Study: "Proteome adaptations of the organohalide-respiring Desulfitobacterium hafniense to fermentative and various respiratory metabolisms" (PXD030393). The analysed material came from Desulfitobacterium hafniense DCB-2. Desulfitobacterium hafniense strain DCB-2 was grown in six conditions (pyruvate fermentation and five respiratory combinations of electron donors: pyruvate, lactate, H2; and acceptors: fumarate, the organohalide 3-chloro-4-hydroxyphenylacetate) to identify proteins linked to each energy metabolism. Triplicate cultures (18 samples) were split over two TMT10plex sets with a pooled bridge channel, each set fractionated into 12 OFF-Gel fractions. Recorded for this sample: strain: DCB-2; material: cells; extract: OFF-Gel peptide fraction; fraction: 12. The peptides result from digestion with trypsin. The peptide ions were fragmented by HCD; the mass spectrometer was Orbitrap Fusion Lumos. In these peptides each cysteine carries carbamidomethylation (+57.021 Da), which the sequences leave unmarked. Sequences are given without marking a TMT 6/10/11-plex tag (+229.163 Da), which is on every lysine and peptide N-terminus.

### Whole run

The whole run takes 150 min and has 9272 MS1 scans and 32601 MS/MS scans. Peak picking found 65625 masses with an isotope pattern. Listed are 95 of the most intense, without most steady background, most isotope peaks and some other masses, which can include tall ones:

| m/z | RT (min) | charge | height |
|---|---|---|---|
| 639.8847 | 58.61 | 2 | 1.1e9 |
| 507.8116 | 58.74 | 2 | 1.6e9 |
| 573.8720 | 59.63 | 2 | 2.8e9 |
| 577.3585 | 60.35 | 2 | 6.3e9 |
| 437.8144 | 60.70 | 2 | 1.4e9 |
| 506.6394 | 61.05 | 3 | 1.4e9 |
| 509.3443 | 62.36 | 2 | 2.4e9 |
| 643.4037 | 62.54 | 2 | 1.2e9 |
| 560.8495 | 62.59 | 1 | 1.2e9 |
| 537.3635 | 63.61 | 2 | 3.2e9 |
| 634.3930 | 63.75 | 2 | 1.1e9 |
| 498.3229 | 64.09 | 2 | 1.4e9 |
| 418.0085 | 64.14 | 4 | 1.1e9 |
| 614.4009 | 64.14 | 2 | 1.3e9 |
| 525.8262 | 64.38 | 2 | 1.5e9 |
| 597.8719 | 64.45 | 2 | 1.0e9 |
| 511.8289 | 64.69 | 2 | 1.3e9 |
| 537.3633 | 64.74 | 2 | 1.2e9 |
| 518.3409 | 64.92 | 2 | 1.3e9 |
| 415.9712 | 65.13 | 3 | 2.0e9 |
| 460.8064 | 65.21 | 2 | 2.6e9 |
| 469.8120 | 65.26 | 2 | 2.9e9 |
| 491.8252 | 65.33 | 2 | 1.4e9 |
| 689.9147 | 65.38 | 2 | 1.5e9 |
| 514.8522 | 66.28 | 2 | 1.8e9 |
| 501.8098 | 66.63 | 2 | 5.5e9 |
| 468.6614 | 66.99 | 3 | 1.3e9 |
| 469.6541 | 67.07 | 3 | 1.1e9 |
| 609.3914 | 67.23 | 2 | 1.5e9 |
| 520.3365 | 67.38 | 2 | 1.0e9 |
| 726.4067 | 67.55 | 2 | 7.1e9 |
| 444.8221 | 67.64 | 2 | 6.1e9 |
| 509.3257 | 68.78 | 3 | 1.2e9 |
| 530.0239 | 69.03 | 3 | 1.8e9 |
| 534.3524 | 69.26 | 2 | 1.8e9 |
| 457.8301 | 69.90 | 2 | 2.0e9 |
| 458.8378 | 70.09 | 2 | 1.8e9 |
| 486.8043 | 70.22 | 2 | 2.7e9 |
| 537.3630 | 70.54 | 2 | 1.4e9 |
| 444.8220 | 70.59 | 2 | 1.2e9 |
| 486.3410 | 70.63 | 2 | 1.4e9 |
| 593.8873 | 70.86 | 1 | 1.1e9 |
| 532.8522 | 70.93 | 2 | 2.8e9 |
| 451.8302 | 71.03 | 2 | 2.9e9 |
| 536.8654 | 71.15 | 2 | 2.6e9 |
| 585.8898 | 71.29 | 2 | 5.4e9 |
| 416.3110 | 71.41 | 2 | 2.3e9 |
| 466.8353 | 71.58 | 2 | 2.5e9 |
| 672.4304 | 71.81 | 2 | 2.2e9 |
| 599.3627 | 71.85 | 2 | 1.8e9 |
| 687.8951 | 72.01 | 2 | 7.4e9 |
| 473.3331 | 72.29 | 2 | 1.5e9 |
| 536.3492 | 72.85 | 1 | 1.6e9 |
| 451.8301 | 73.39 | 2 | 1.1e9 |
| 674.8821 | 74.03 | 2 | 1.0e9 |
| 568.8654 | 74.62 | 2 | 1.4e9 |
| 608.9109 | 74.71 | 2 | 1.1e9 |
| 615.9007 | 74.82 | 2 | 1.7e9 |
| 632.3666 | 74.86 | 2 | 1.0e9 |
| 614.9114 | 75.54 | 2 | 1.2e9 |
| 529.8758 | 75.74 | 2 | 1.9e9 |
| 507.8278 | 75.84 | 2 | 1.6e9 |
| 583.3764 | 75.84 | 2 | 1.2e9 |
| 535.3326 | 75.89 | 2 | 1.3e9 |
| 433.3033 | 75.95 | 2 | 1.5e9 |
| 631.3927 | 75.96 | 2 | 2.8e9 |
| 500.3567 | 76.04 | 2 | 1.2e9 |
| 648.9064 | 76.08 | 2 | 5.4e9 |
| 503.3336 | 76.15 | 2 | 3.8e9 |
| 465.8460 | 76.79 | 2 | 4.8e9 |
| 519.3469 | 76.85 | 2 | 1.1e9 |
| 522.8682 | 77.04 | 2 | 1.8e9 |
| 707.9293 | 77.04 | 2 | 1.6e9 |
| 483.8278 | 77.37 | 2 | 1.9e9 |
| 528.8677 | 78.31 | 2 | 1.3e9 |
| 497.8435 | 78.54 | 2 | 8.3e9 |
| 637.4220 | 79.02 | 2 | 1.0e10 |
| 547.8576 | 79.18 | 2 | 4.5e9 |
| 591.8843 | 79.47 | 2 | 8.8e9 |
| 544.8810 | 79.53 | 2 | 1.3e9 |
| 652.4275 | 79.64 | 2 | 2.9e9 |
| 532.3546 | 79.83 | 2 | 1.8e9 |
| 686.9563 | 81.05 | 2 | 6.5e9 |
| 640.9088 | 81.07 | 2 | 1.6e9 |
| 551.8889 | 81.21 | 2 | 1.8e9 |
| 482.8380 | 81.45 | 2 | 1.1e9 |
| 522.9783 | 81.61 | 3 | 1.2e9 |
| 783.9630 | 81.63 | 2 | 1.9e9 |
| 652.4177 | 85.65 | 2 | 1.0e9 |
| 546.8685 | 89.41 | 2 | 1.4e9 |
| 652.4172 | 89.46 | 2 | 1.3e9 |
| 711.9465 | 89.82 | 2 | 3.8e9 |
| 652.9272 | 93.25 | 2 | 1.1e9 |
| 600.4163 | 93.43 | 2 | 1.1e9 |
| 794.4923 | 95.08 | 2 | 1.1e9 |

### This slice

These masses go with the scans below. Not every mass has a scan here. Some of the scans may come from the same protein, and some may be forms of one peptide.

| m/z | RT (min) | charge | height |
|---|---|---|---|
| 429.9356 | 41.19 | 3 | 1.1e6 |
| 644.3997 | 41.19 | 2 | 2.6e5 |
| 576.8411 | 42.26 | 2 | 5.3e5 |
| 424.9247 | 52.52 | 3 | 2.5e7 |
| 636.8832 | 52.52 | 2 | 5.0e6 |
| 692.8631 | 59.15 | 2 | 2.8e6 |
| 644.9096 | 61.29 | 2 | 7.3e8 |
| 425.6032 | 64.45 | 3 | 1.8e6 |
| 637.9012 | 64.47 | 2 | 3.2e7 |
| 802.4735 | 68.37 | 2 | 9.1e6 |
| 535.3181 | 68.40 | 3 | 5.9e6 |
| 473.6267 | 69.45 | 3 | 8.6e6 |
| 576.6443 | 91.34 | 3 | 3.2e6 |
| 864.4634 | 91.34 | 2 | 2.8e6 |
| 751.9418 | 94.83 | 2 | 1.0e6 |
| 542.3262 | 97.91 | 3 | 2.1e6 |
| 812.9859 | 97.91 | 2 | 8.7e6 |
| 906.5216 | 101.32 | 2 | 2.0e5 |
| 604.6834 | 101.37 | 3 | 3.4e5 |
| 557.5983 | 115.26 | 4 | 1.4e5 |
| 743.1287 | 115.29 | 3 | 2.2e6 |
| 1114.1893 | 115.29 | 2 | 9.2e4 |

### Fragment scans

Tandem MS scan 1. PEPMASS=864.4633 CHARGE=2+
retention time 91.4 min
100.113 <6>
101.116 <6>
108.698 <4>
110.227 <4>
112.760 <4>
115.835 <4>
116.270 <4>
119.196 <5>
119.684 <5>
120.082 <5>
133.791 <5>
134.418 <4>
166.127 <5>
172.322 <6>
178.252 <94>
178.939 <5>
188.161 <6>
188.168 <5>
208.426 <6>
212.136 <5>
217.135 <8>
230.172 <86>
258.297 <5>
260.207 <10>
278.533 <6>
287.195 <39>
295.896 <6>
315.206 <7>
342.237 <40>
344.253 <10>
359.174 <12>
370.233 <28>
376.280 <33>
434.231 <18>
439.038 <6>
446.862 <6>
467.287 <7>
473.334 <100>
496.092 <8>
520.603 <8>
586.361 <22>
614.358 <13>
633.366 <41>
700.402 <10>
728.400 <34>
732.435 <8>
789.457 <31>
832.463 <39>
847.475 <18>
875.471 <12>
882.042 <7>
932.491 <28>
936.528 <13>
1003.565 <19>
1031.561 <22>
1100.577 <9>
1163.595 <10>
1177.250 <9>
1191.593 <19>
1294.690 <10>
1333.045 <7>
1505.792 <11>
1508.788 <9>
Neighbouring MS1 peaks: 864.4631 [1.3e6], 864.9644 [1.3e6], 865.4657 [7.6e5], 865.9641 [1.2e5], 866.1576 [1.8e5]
Annotated peaks: immonium F (120.08), intact tag (230.17), b1 (287.20), internal PFN (359.17), b2-CH4SO (370.23), y1 (376.28), b2 (434.23), b3-CH4SO (467.29), y2 (473.33), b4-CH4SO (614.36), y3 (633.37), b5-CH4SO (728.40), y4 (732.44), y5 (789.46), precursor-CH4SO++ (832.46), b6-CH4SO (875.47), b7-CH4SO (932.49), y6 (936.53), b8-CH4SO (1031.56), b9-CH4SO (1191.59), y9 (1294.69)
Best candidate: GM[Oxidation]PFNFGVCPK
Est. probability: 99%
Also possible: none close

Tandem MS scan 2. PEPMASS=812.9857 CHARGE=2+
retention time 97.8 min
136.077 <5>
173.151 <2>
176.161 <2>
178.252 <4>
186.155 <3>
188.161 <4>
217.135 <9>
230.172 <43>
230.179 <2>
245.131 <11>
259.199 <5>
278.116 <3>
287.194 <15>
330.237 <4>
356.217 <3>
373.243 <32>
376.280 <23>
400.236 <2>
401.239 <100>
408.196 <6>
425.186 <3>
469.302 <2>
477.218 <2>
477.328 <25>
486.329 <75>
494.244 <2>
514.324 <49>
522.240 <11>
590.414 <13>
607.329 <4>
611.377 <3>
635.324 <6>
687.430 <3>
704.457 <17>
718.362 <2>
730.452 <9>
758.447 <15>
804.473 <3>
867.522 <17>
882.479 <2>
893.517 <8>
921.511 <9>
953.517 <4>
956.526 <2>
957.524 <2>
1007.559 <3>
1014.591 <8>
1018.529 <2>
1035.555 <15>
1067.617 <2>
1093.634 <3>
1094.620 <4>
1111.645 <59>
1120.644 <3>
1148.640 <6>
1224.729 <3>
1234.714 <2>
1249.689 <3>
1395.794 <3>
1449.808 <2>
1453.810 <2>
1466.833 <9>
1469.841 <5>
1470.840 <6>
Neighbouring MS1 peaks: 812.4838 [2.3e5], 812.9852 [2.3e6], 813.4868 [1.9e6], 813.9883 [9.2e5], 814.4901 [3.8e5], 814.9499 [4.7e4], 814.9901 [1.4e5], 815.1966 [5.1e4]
Annotated peaks: immonium Y (136.08), internal PF-CO (217.14), intact tag (230.17), internal PF (245.13), a1 (259.20), internal YN (278.12), b1 (287.19), a2 (373.24), y1 (376.28), b2 (401.24), internal PFY (408.20), internal FYN (425.19), y2 (477.33), a3 (486.33), b3 (514.32), internal PFYN (522.24), y3 (590.41), b4 (611.38), internal PFYNL (635.32), y4-NH3 (687.43), y4 (704.46), a5 (730.45), b5 (758.45), precursor-NH3++ (804.47), y5 (867.52), a6 (893.52), b6 (921.51), a7 (1007.56), y6 (1014.59), b7-NH3 (1018.53), b7 (1035.56), y7-H2O (1093.63), y7-NH3 (1094.62), y7 (1111.65), a8 (1120.64), b8 (1148.64), y8 (1224.73), b9 (1249.69)
Best candidate: GNIPFYNLTK
Est. probability: 99%
Also possible: none close

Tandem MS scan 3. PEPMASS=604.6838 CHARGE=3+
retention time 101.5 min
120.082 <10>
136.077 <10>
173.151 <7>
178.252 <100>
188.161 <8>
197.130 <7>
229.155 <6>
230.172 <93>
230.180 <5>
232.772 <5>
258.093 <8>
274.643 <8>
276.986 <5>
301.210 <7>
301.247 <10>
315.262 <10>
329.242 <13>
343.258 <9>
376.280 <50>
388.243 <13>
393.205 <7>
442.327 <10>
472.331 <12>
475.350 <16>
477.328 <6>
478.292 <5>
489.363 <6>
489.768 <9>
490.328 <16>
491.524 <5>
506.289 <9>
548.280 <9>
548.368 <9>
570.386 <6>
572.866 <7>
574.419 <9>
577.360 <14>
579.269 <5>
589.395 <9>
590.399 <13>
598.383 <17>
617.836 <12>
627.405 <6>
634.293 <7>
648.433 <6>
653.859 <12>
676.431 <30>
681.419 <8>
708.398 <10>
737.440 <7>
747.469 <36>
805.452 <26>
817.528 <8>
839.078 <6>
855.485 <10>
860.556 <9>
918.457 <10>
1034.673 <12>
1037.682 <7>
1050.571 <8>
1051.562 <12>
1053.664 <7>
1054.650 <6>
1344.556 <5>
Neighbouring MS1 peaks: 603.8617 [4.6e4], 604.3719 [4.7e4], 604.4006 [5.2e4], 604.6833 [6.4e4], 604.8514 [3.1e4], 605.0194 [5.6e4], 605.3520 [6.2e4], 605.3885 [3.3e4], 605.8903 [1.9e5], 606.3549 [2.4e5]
Annotated peaks: immonium F (120.08), intact tag (230.17), a1 (315.26), b1 (343.26), y1 (376.28), b2 (490.33), y3 (548.37), b3 (577.36), a4 (648.43), b4 (676.43), y4 (708.40), b5 (747.47), y5 (805.45), b6 (860.56)
Best candidate: IFSVAIM[Oxidation]PCTAK
Est. probability: 99%
Also possible: none close

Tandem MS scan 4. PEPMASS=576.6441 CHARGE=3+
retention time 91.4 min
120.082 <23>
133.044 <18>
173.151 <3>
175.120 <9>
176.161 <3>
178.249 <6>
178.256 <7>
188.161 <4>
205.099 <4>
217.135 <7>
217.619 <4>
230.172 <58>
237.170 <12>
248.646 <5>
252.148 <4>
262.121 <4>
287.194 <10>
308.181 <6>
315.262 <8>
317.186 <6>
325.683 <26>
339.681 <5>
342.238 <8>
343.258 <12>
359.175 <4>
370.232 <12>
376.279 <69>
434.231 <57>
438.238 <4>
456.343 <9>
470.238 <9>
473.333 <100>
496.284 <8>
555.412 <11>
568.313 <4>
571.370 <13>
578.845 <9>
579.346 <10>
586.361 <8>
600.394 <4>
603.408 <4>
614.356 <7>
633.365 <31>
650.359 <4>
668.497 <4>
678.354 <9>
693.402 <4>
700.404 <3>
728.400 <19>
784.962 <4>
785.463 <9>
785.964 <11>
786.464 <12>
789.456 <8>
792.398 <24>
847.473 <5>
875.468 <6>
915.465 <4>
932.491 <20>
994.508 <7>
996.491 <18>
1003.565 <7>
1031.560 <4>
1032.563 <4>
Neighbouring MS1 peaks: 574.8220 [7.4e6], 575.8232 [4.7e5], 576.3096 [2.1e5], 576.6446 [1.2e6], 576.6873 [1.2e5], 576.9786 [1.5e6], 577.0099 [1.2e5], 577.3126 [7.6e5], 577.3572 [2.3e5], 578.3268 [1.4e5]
The same neutral mass as scan 1, at another charge and at about the same time. The peaks in common include that scan's b1, b2, y1, y2, y3 and y5.
Annotated peaks: immonium F (120.08), immonium C(cam) (133.04), internal FG (205.10), intact tag (230.17), y2++ (237.17), internal FN (262.12), b1 (287.19), y3++ (317.19), internal PFN (359.18), b2-CH4SO (370.23), y1 (376.28), b2 (434.23), y2 (473.33), b4-CH4SO (614.36), y3 (633.37), a4 (650.36), b4 (678.35), b5-CH4SO (728.40), y5 (789.46), b5 (792.40), b6-CH4SO (875.47), b7-CH4SO (932.49), b7 (996.49), b8-CH4SO (1031.56), b8-CH4SO isotope (1032.56)
Best candidate: GM[Oxidation]PFNFGVCPK
Est. probability: 99%
Also possible: none close

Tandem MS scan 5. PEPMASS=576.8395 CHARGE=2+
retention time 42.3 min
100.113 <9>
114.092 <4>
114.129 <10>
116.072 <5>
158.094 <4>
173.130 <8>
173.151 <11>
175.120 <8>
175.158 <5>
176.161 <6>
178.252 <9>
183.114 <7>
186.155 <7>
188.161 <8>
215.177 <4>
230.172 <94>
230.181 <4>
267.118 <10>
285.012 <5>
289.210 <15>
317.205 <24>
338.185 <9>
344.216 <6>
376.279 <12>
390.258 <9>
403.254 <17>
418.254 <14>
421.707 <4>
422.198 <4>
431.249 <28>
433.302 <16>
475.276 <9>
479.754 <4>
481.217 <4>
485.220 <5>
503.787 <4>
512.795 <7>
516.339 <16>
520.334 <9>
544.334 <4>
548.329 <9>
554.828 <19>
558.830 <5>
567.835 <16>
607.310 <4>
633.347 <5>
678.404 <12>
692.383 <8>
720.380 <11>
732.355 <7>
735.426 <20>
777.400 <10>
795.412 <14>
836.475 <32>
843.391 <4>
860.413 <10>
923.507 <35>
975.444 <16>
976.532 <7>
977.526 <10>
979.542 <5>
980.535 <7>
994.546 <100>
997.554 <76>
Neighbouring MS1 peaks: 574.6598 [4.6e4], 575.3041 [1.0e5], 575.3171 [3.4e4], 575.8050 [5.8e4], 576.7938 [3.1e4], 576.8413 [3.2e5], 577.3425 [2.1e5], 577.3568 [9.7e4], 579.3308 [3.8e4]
Annotated peaks: intact tag (230.17), a1 (289.21), b1 (317.21), y1 (376.28), a2 (390.26), b2 (418.25), y2 (433.30), b3 (475.28), y3 (520.33), precursor-H2O++ (567.84), b5 (633.35), y5 (678.40), a6 (692.38), b6 (720.38), y6 (735.43), b7 (777.40), y7 (836.48)
Best candidate: STGTGSGK
Est. probability: 99%
Also possible: none close

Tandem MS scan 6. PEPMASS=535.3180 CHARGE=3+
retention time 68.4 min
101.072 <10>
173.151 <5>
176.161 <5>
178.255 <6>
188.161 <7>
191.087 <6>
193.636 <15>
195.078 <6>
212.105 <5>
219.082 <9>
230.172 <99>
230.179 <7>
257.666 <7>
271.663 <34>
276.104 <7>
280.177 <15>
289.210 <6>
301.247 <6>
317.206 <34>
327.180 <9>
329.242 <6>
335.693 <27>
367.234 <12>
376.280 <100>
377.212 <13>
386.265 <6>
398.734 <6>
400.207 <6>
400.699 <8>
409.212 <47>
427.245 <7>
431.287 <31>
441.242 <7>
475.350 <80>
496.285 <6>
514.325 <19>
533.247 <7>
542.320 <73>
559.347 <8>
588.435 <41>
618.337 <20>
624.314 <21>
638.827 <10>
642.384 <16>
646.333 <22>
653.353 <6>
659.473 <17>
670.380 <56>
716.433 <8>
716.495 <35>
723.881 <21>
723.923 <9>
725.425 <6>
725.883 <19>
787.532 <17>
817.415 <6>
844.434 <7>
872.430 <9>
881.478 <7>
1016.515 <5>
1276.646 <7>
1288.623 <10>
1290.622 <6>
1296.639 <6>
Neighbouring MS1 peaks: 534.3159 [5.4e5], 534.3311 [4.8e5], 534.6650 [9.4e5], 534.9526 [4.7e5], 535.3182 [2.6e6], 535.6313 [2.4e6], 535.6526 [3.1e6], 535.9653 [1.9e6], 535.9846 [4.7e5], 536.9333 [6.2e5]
Annotated peaks: immonium Q (101.07), internal M[Oxidation]A-CO (191.09), internal M[Oxidation]A (219.08), intact tag (230.17), internal QM[Oxidation] (276.10), a1 (289.21), b1 (317.21), y1 (376.28), a2 (386.27), y2 (475.35), a3 (514.33), b3 (542.32), y3 (588.44), a4 (642.38), b4-NH3 (653.35), y4 (659.47), b4 (670.38), y5 (716.50), y6 (787.53), b5 (817.42), b7-CH4SO (881.48), b8 (1016.52)
Best candidate: SPQQM[Oxidation]AGALVK
Est. probability: 99%
Also possible: none close

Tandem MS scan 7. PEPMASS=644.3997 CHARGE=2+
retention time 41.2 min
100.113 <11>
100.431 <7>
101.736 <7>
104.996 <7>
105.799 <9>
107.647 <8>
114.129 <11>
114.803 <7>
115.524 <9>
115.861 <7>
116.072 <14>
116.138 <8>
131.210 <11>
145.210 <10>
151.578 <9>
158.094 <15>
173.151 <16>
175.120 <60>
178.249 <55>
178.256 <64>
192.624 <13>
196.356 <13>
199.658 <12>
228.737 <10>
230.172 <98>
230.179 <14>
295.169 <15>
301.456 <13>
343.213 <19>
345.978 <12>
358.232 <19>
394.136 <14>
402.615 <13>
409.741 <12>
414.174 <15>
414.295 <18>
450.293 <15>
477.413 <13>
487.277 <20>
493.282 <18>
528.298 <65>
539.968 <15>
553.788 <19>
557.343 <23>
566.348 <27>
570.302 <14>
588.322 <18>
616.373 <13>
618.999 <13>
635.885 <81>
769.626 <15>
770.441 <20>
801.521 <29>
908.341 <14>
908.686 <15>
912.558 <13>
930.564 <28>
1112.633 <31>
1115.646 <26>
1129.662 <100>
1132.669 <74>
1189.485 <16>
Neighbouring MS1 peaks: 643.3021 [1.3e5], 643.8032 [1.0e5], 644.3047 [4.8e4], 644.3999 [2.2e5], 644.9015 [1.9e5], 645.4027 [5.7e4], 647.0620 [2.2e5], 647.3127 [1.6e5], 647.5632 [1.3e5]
Annotated peaks: y1-NH3 (158.09), y1 (175.12), intact tag (230.17), y3 (343.21), b1 (358.23), b2 (487.28), b6++ (557.34), b3 (588.32), precursor-NH3++ (635.89), y5 (801.52), y6-H2O (912.56), y6 (930.56)
Best candidate: QETKPAR
Est. probability: 95%
Also possible: none close

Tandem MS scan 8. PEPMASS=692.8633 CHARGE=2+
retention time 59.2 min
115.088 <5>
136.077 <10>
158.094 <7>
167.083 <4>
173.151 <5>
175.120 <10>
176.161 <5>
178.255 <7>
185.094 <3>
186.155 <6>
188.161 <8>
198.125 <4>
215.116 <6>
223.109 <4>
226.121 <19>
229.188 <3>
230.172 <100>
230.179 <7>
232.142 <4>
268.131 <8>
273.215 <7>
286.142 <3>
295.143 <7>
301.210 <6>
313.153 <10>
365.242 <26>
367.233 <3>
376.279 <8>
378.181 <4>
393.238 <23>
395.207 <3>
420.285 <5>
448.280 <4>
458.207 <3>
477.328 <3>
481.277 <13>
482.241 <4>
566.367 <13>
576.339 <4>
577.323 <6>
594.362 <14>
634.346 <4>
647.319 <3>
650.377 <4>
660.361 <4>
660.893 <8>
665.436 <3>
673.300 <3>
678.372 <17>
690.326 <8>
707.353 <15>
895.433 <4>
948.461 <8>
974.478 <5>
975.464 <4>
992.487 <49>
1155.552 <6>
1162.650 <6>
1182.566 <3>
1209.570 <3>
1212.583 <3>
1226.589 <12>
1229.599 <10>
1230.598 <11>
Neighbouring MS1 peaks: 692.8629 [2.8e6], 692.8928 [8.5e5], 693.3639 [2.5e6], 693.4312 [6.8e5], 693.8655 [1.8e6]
Annotated peaks: immonium Y (136.08), y1-NH3 (158.09), y1 (175.12), y2-NH3 (215.12), intact tag (230.17), y2 (232.14), internal PST-H2O (268.13), internal PST (286.14), internal PQS-H2O (295.14), internal PQS (313.15), a1 (365.24), y3-NH3 (378.18), b1 (393.24), y3 (395.21), y4 (482.24), b3 (577.32), a4 (650.38), b4-H2O (660.36), b4 (678.37), y6-NH3 (690.33), y6 (707.35), y8 (895.43), y9-H2O (974.48), y9-NH3 (975.46), y9 (992.49)
Best candidate: YPSTPQSYGR
Est. probability: 99%
Also possible: none close

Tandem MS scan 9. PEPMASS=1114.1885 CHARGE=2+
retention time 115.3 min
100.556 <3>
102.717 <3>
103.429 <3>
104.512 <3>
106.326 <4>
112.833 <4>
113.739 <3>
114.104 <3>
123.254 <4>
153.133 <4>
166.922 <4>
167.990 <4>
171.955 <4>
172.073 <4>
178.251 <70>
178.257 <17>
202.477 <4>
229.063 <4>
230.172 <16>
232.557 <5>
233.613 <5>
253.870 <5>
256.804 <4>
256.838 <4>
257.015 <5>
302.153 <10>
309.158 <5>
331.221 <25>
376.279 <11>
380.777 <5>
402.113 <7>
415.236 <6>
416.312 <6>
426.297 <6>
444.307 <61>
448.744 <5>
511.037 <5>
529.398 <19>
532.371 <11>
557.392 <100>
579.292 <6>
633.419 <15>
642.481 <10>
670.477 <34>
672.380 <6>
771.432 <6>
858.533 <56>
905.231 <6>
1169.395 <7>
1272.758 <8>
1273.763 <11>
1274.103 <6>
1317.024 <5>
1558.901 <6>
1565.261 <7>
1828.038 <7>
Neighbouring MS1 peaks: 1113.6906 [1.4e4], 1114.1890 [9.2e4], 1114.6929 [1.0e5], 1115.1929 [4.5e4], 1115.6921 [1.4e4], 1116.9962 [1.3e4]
Annotated peaks: intact tag (230.17), internal PGF (302.15), b1 (331.22), y1 (376.28), internal PGFL (415.24), a2 (416.31), b2-H2O (426.30), b2 (444.31), a3 (529.40), y3 (532.37), b3 (557.39), y4 (633.42), a4 (642.48), b4 (670.48), y6 (858.53), y10 (1272.76), y10 isotope (1273.76)
Best candidate: TLLIPTSPGFLPQTGVK
Est. probability: 99%
Also possible: none close

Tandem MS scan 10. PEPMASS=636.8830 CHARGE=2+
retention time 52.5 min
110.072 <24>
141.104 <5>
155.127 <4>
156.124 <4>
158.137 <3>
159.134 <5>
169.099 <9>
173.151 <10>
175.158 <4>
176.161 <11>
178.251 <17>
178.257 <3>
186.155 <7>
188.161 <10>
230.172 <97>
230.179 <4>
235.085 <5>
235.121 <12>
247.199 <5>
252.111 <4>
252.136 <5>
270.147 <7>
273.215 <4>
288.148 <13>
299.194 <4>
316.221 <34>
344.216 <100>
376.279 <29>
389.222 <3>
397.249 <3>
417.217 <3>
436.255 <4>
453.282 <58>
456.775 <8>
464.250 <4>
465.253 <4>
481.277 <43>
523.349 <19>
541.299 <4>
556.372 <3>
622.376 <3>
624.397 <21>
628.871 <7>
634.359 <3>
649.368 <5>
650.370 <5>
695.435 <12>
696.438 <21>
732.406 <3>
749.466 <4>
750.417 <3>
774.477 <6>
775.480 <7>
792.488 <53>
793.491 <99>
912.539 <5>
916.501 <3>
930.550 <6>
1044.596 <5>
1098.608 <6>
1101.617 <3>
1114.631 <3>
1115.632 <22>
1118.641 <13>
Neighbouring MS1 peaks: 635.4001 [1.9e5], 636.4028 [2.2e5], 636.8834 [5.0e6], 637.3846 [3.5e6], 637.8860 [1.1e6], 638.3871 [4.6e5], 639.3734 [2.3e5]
Annotated peaks: immonium H (110.07), internal PA-CO (141.10), internal PA (169.10), intact tag (230.17), internal HP (235.12), internal PAT-H2O (252.14), internal PAT (270.15), a1 (316.22), b1 (344.22), y1 (376.28), internal PATF (417.22), a2 (453.28), b2-NH3 (464.25), b2 (481.28), y2 (523.35), y3 (624.40), b4 (649.37), y4 (695.44), b5-H2O (732.41), b5 (750.42), y5-H2O (774.48), y5 (792.49)
Best candidate: NHPATFK
Est. probability: 99%
Also possible: none close

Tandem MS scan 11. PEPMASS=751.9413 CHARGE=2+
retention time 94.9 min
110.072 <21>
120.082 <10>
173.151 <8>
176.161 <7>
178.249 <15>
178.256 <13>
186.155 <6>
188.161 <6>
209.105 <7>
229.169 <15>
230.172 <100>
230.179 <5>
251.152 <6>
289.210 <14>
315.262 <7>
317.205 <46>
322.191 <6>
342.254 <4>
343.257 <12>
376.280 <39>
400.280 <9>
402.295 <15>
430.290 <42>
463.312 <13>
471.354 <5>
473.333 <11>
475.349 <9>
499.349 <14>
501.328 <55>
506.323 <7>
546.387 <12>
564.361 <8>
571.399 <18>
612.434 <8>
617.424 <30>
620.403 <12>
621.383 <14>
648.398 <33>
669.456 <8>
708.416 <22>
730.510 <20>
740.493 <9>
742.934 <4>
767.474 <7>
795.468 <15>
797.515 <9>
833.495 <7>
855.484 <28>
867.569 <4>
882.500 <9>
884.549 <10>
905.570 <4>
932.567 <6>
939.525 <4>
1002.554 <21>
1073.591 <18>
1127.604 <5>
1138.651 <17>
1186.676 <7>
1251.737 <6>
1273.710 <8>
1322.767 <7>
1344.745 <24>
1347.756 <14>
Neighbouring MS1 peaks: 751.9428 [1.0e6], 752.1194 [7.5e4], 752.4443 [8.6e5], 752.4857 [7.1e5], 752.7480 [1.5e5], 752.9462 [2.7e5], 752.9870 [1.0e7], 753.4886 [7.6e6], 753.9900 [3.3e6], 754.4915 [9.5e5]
Annotated peaks: immonium F (120.08), intact tag (230.17), a1 (289.21), b1 (317.21), y1 (376.28), a2 (402.30), b2 (430.29), y2 (463.31), a3 (473.33), b3 (501.33), y3 (564.36), a4 (620.40), y4 (621.38), b4 (648.40), y5 (708.42), precursor-H2O++ (742.93), a5 (767.47), b5 (795.47), y6 (855.48), b6 (882.50), b7 (939.53), y7 (1002.55), y8 (1073.59), b9 (1127.60), y9 (1186.68)
Best candidate: SLAFFSGTSK
Est. probability: 99%
Also possible: none close

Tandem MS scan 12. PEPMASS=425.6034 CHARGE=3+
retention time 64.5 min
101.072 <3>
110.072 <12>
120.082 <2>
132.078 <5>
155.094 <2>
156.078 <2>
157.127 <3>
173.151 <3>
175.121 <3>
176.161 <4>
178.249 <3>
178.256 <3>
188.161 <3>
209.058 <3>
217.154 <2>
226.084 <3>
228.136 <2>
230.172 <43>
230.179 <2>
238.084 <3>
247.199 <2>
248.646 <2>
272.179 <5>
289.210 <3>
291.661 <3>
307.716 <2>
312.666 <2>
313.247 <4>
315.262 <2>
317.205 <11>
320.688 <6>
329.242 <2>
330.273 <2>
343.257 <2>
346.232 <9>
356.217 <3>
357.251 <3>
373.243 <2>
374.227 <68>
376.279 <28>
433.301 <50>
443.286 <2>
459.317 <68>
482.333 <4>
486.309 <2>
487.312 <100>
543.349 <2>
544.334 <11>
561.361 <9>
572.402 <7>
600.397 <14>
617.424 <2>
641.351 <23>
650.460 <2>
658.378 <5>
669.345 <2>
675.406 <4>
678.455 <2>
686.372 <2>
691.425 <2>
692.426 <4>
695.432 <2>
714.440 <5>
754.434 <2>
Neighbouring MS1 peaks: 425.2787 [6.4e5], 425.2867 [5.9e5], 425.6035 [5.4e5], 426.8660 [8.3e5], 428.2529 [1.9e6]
Annotated peaks: immonium Q (101.07), y2++ (217.15), internal IN (228.14), intact tag (230.17), a1 (289.21), b1 (317.21), a2 (346.23), b2-H2O (356.22), b2 (374.23), y1 (376.28), y2 (433.30), a3 (459.32), b3 (487.31), y3-H2O (543.35), y3-NH3 (544.33), y3 (561.36), a4 (572.40), b4 (600.40), y4-NH3 (658.38), y4 (675.41), b5 (714.44)
Best candidate: SGLINQGK
Est. probability: 98%
Also possible: none close

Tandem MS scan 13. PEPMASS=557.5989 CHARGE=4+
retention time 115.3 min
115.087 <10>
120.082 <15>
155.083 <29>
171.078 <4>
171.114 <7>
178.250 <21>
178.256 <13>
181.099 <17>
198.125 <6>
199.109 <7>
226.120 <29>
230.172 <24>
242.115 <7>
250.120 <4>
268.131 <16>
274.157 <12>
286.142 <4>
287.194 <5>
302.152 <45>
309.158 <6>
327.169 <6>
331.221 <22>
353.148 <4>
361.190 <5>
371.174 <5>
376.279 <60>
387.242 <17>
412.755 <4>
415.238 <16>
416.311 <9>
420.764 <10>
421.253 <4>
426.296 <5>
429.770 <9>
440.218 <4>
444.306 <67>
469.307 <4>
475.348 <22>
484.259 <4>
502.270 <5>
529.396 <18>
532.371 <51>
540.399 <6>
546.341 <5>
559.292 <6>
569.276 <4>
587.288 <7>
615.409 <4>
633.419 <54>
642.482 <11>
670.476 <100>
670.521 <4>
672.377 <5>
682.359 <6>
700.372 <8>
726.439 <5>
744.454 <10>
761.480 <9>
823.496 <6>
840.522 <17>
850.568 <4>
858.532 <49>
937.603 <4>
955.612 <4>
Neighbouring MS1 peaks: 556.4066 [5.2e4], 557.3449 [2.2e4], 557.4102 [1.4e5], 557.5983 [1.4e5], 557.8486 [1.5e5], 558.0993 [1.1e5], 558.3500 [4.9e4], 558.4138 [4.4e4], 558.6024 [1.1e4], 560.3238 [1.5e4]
The same neutral mass as scan 9, at another charge and at about the same time. Shared peaks include scan 9's b1, b2, b4, y1, y3, y4 and y6.
Annotated peaks: immonium F (120.08), internal PG (155.08), internal PT-CO (171.11), internal PT-H2O (181.10), internal PQ-CO (198.13), internal PT (199.11), internal PQ (226.12), intact tag (230.17), internal SPG (242.12), internal PTS-H2O (268.13), internal PTS (286.14), internal PGF (302.15), internal PQT-H2O (309.16), internal PQT (327.17), b1 (331.22), y1 (376.28), internal PGFL (415.24), a2 (416.31), y6-H2O++ (420.76), y6-NH3++ (421.25), b2-H2O (426.30), y6++ (429.77), internal PTSPG (440.22), b2 (444.31), y2 (475.35), a3 (529.40), y3 (532.37), internal PTSPGF (587.29), y4-H2O (615.41), y4 (633.42), a4 (642.48), b4 (670.48), y5-NH3 (744.45), y5 (761.48), y6-H2O (840.52), b6-H2O (850.57), y6 (858.53), b7-H2O (937.60), b7 (955.61)
Best candidate: TLLIPTSPGFLPQTGVK
Est. probability: 99%
Also possible: none close

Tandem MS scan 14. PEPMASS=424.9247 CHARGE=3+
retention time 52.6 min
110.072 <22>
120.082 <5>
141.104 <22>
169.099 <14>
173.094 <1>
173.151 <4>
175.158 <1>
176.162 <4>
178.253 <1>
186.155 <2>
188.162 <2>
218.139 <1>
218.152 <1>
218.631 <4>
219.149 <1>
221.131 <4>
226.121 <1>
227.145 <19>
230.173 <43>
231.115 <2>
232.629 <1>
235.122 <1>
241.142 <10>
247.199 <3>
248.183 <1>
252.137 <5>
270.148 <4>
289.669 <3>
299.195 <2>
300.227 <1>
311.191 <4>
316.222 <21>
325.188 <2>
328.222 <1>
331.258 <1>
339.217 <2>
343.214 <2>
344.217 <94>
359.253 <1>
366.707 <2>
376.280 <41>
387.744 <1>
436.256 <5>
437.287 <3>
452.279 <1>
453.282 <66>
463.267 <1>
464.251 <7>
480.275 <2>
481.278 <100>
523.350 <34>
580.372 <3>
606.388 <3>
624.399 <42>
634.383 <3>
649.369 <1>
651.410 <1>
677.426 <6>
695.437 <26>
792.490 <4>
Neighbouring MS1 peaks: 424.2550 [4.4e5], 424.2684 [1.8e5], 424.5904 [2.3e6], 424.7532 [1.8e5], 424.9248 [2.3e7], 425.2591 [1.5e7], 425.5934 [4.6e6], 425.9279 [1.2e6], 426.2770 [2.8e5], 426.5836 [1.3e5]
The same neutral mass as scan 10, at another charge and at about the same time. Shared peaks include that scan's b1, b2, b4, y1, y2, y3, y4 and y5.
Annotated peaks: immonium H (110.07), immonium F (120.08), internal PA-CO (141.10), internal PA (169.10), internal AT (173.09), intact tag (230.17), b2-NH3++ (232.63), internal HP (235.12), b2++ (241.14), internal PAT-H2O (252.14), internal PAT (270.15), b3++ (289.67), a1 (316.22), b4++ (325.19), y4-H2O++ (339.22), b1 (344.22), y1-NH3 (359.25), b5-H2O++ (366.71), y1 (376.28), y5-H2O++ (387.74), a2 (453.28), b2-H2O (463.27), b2-NH3 (464.25), b2 (481.28), y2 (523.35), y3-H2O (606.39), y3 (624.40), b4 (649.37), y4-H2O (677.43), y4 (695.44), y5 (792.49)
Best candidate: NHPATFK
Est. probability: 99%
Also possible: none close

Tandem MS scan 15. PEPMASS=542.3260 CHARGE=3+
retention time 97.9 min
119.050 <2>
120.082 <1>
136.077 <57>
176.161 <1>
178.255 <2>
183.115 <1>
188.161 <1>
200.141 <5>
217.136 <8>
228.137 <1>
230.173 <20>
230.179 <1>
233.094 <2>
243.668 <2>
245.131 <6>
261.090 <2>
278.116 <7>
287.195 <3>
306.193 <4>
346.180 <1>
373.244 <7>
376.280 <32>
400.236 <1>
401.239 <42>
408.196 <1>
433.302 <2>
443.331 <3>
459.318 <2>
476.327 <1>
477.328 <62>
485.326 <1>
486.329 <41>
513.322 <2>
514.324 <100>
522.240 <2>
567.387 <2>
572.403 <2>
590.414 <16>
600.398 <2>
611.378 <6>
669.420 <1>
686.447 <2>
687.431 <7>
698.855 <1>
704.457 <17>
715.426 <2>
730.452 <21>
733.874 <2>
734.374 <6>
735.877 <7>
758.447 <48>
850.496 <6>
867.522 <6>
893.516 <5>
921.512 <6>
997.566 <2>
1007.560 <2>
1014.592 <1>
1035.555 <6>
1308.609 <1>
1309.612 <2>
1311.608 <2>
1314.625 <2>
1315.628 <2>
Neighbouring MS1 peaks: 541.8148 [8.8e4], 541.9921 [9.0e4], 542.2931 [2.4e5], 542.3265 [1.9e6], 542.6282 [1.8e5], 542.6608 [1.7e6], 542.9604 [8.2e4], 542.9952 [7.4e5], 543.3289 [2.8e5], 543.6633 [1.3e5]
The same neutral mass as scan 2, at another charge and at about the same time. Recurring here: scan 2's b6, b7, y1, y2, y3, y4, y5 and y6.
Annotated peaks: immonium F (120.08), immonium Y (136.08), internal NI-CO (200.14), internal PF-CO (217.14), internal NI (228.14), intact tag (230.17), internal PF (245.13), internal YN (278.12), b1 (287.20), a2 (373.24), y1 (376.28), b2 (401.24), internal PFY (408.20), y2-H2O (459.32), y2 (477.33), a3 (486.33), b3 (514.32), internal PFYN (522.24), y3-H2O (572.40), y3 (590.41), b4 (611.38), y4-H2O (686.45), y4-NH3 (687.43), y4 (704.46), a5 (730.45), b5 (758.45), y5-NH3 (850.50), y5 (867.52), a6 (893.52), b6 (921.51), y6-NH3 (997.57), a7 (1007.56), y6 (1014.59), b7 (1035.56)
Best candidate: GNIPFYNLTK
Est. probability: 99%
Also possible: none close

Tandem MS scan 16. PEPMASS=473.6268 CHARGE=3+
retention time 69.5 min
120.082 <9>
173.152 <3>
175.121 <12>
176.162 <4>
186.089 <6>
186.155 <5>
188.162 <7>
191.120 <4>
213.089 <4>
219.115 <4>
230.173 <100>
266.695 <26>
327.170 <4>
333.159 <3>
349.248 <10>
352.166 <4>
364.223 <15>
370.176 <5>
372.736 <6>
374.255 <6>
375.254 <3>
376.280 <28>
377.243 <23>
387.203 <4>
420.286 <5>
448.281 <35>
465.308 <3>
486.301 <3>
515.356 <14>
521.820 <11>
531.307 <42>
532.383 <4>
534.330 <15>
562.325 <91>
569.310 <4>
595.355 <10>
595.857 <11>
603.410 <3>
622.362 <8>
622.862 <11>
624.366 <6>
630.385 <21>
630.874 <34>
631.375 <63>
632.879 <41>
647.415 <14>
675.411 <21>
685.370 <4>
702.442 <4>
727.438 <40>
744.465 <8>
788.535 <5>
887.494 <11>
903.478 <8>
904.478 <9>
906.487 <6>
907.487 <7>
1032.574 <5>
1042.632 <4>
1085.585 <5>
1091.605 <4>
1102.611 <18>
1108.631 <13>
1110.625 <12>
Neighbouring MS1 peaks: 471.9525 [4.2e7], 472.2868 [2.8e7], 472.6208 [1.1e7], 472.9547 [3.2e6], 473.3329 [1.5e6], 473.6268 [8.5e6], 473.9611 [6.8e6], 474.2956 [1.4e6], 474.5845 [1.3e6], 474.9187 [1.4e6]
Annotated peaks: immonium F (120.08), internal AN (186.09), internal PD (213.09), intact tag (230.17), y2++ (266.70), a1 (349.25), y4-NH3++ (364.22), y4++ (372.74), y1 (376.28), b1 (377.24), a2 (420.29), b2 (448.28), y6++ (486.30), y2-NH3 (515.36), y7++ (521.82), y2 (532.38), a3 (534.33), b3 (562.33), y3-NH3 (630.39), y3 (647.42), b4 (675.41), y4-NH3 (727.44), y4 (744.47), b6 (887.49), y7 (1042.63)
Best candidate: FANLPDRK
Est. probability: 99%
Also possible: none close

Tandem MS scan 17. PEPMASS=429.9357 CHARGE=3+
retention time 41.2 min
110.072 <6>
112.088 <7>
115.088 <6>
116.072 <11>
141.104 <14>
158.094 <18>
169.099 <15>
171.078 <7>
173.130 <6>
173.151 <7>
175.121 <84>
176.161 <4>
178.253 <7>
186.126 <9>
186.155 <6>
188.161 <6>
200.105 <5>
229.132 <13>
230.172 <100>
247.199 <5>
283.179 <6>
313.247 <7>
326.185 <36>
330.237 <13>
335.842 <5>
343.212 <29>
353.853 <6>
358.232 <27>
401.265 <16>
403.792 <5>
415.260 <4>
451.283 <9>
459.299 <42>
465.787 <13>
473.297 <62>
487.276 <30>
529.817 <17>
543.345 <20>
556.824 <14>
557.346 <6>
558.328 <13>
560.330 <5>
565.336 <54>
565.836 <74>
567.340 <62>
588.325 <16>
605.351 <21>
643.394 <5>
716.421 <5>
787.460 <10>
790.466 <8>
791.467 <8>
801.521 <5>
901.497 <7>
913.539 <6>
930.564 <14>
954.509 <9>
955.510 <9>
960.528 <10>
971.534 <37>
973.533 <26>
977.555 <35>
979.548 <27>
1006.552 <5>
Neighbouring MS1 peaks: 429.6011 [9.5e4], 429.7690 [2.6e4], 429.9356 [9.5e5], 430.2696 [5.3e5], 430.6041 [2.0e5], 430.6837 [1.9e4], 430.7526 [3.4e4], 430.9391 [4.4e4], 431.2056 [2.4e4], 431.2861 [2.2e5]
The same neutral mass as scan 7, in a different charge state and at about the same time. Recurring here: that scan's b1, b2, b3, b6++, y1, y3, y5 and y6.
Annotated peaks: immonium R-NH3 (112.09), y1-NH3 (158.09), y1 (175.12), y2-NH3 (229.13), intact tag (230.17), y3-NH3 (326.19), a1 (330.24), y3 (343.21), b1 (358.23), y5++ (401.27), y6++ (465.79), b4++ (473.30), b2 (487.28), b6++ (557.35), a3 (560.33), b3 (588.33), y5 (801.52), y6-NH3 (913.54), y6 (930.56)
Best candidate: QETKPAR
Est. probability: 98%
Also possible: none close

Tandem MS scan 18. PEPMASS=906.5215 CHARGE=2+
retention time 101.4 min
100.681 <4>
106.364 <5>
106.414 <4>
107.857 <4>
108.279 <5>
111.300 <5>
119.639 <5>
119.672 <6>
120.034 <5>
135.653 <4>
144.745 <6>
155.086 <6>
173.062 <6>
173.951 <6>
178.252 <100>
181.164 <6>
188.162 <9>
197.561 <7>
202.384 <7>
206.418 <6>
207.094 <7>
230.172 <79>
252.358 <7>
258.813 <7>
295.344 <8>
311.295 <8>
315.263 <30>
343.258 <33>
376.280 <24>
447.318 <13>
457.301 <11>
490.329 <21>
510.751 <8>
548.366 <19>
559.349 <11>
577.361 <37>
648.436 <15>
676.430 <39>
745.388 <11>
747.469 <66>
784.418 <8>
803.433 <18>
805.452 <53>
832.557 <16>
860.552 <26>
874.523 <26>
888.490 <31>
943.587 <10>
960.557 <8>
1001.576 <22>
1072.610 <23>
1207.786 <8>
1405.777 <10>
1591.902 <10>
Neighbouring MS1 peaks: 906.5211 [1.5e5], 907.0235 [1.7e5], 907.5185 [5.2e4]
The same neutral mass as scan 3, in a different charge state and at about the same time. Recurring here: scan 3's b2, b3, b4, b5, b6, y1, y3 and y5.
Annotated peaks: intact tag (230.17), a1 (315.26), b1 (343.26), y1 (376.28), y2 (447.32), b2 (490.33), y3 (548.37), b3-H2O (559.35), b3 (577.36), a4 (648.44), b4 (676.43), b5 (747.47), y5 (805.45), a6 (832.56), b6 (860.55), precursor-CH4SO++ (874.52), y6-CH4SO (888.49), b7-CH4SO (943.59), y7-CH4SO (1001.58), y8-CH4SO (1072.61)
Best candidate: IFSVAIM[Oxidation]PCTAK
Est. probability: 99%
Also possible: none close

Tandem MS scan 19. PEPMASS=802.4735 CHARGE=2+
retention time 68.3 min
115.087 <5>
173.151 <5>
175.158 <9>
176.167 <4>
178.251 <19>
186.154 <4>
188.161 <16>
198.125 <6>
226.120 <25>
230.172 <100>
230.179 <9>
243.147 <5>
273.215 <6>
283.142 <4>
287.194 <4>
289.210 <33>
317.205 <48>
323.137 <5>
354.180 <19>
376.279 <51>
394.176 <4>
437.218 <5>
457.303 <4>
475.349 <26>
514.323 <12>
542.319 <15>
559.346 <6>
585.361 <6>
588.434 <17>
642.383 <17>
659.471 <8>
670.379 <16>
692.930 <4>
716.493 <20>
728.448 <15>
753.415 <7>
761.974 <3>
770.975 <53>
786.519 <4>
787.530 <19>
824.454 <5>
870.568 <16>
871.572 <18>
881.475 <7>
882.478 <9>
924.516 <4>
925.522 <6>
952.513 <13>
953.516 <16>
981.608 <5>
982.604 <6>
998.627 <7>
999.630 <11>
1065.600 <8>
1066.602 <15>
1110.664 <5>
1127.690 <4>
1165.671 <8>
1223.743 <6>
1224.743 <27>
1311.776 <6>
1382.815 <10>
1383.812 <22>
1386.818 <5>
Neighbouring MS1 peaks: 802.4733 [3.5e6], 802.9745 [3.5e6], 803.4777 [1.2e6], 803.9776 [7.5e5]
Same neutral mass as scan 6, at another charge and at about the same time. Shared peaks include scan 6's b3, b4, y1, y2, y3, y4, y5 and y6.
Annotated peaks: intact tag (230.17), a1 (289.21), b1 (317.21), internal PQQ (354.18), y1 (376.28), y2 (475.35), a3 (514.32), b3 (542.32), y3 (588.43), a4 (642.38), y4 (659.47), b4 (670.38), y5 (716.49), b5-CH4SO (753.42), y6 (787.53), b6-CH4SO (824.45), y7-CH4SO (870.57), b7-CH4SO (881.48), b8-CH4SO (952.51), y8-CH4SO (998.63), b9-CH4SO (1065.60), y10-CH4SO (1223.74)
Best candidate: SPQQM[Oxidation]AGALVK
Est. probability: 99%
Also possible: none close

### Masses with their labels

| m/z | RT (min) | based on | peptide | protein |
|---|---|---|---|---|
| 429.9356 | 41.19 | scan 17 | QETKPAR | Uncharacterized protein (B8FYJ8) |
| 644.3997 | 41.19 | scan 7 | QETKPAR | Uncharacterized protein (B8FYJ8) |
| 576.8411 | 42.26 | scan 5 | STGTGSGK | DEAD/DEAH box helicase domain protein (B8FV51) |
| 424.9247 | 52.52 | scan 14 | NHPATFK | DEAD/DEAH box helicase domain protein (B8FV51) |
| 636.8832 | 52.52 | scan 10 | NHPATFK | DEAD/DEAH box helicase domain protein (B8FV51) |
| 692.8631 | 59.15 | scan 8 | YPSTPQSYGR | Uncharacterized protein (B8FYJ8) |
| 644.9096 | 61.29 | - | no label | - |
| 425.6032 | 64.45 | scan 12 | SGLINQGK | DEAD/DEAH box helicase domain protein (B8FV51) |
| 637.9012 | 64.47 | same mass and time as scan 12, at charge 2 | SGLINQGK | DEAD/DEAH box helicase domain protein (B8FV51) |
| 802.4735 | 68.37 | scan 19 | SPQQM[Oxidation]AGALVK | Hydrogenase, Fe-only (B8FXM1) |
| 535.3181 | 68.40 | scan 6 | SPQQM[Oxidation]AGALVK | Hydrogenase, Fe-only (B8FXM1) |
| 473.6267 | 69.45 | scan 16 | FANLPDRK | DEAD/DEAH box helicase domain protein (B8FV51) |
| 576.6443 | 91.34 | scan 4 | GM[Oxidation]PFNFGVCPK | DEAD/DEAH box helicase domain protein (B8FV51) |
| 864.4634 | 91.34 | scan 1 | GM[Oxidation]PFNFGVCPK | DEAD/DEAH box helicase domain protein (B8FV51) |
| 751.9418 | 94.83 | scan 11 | SLAFFSGTSK | DEAD/DEAH box helicase domain protein (B8FV51) |
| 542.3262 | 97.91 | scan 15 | GNIPFYNLTK | DEAD/DEAH box helicase domain protein (B8FV51) |
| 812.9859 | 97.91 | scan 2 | GNIPFYNLTK | DEAD/DEAH box helicase domain protein (B8FV51) |
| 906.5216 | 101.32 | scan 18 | IFSVAIM[Oxidation]PCTAK | Hydrogenase, Fe-only (B8FXM1) |
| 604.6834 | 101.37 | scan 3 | IFSVAIM[Oxidation]PCTAK | Hydrogenase, Fe-only (B8FXM1) |
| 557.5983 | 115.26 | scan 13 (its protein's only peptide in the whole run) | TLLIPTSPGFLPQTGVK | NUDIX hydrolase (B8G1S4) (rests on one peptide) |
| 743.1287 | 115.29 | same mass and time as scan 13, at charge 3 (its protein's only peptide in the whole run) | TLLIPTSPGFLPQTGVK | NUDIX hydrolase (B8G1S4) (rests on one peptide) |
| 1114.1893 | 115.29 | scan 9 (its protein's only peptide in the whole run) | TLLIPTSPGFLPQTGVK | NUDIX hydrolase (B8G1S4) (rests on one peptide) |

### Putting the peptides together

- Scans 1, 2, 4, 5, 10, 11, 12, 14, 15 and 16: 7 peptides of DEAD/DEAH box helicase domain protein (Dhaf_0631, B8FV51). These scans cover residues 118-125, 143-149, 678-688, 705-714, 724-731, 794-803 and 1454-1461 of its 1740 residues.
- Scans 3, 6, 18 and 19: 2 peptides of Hydrogenase, Fe-only (Dhaf_4621, B8FXM1). These scans cover residues 250-260 and 274-285 of its 527 residues.
- Scans 7, 8 and 17: 2 peptides of Uncharacterized protein (Dhaf_2898, B8FYJ8). These scans cover residues 50-56 and 89-98 of its 195 residues.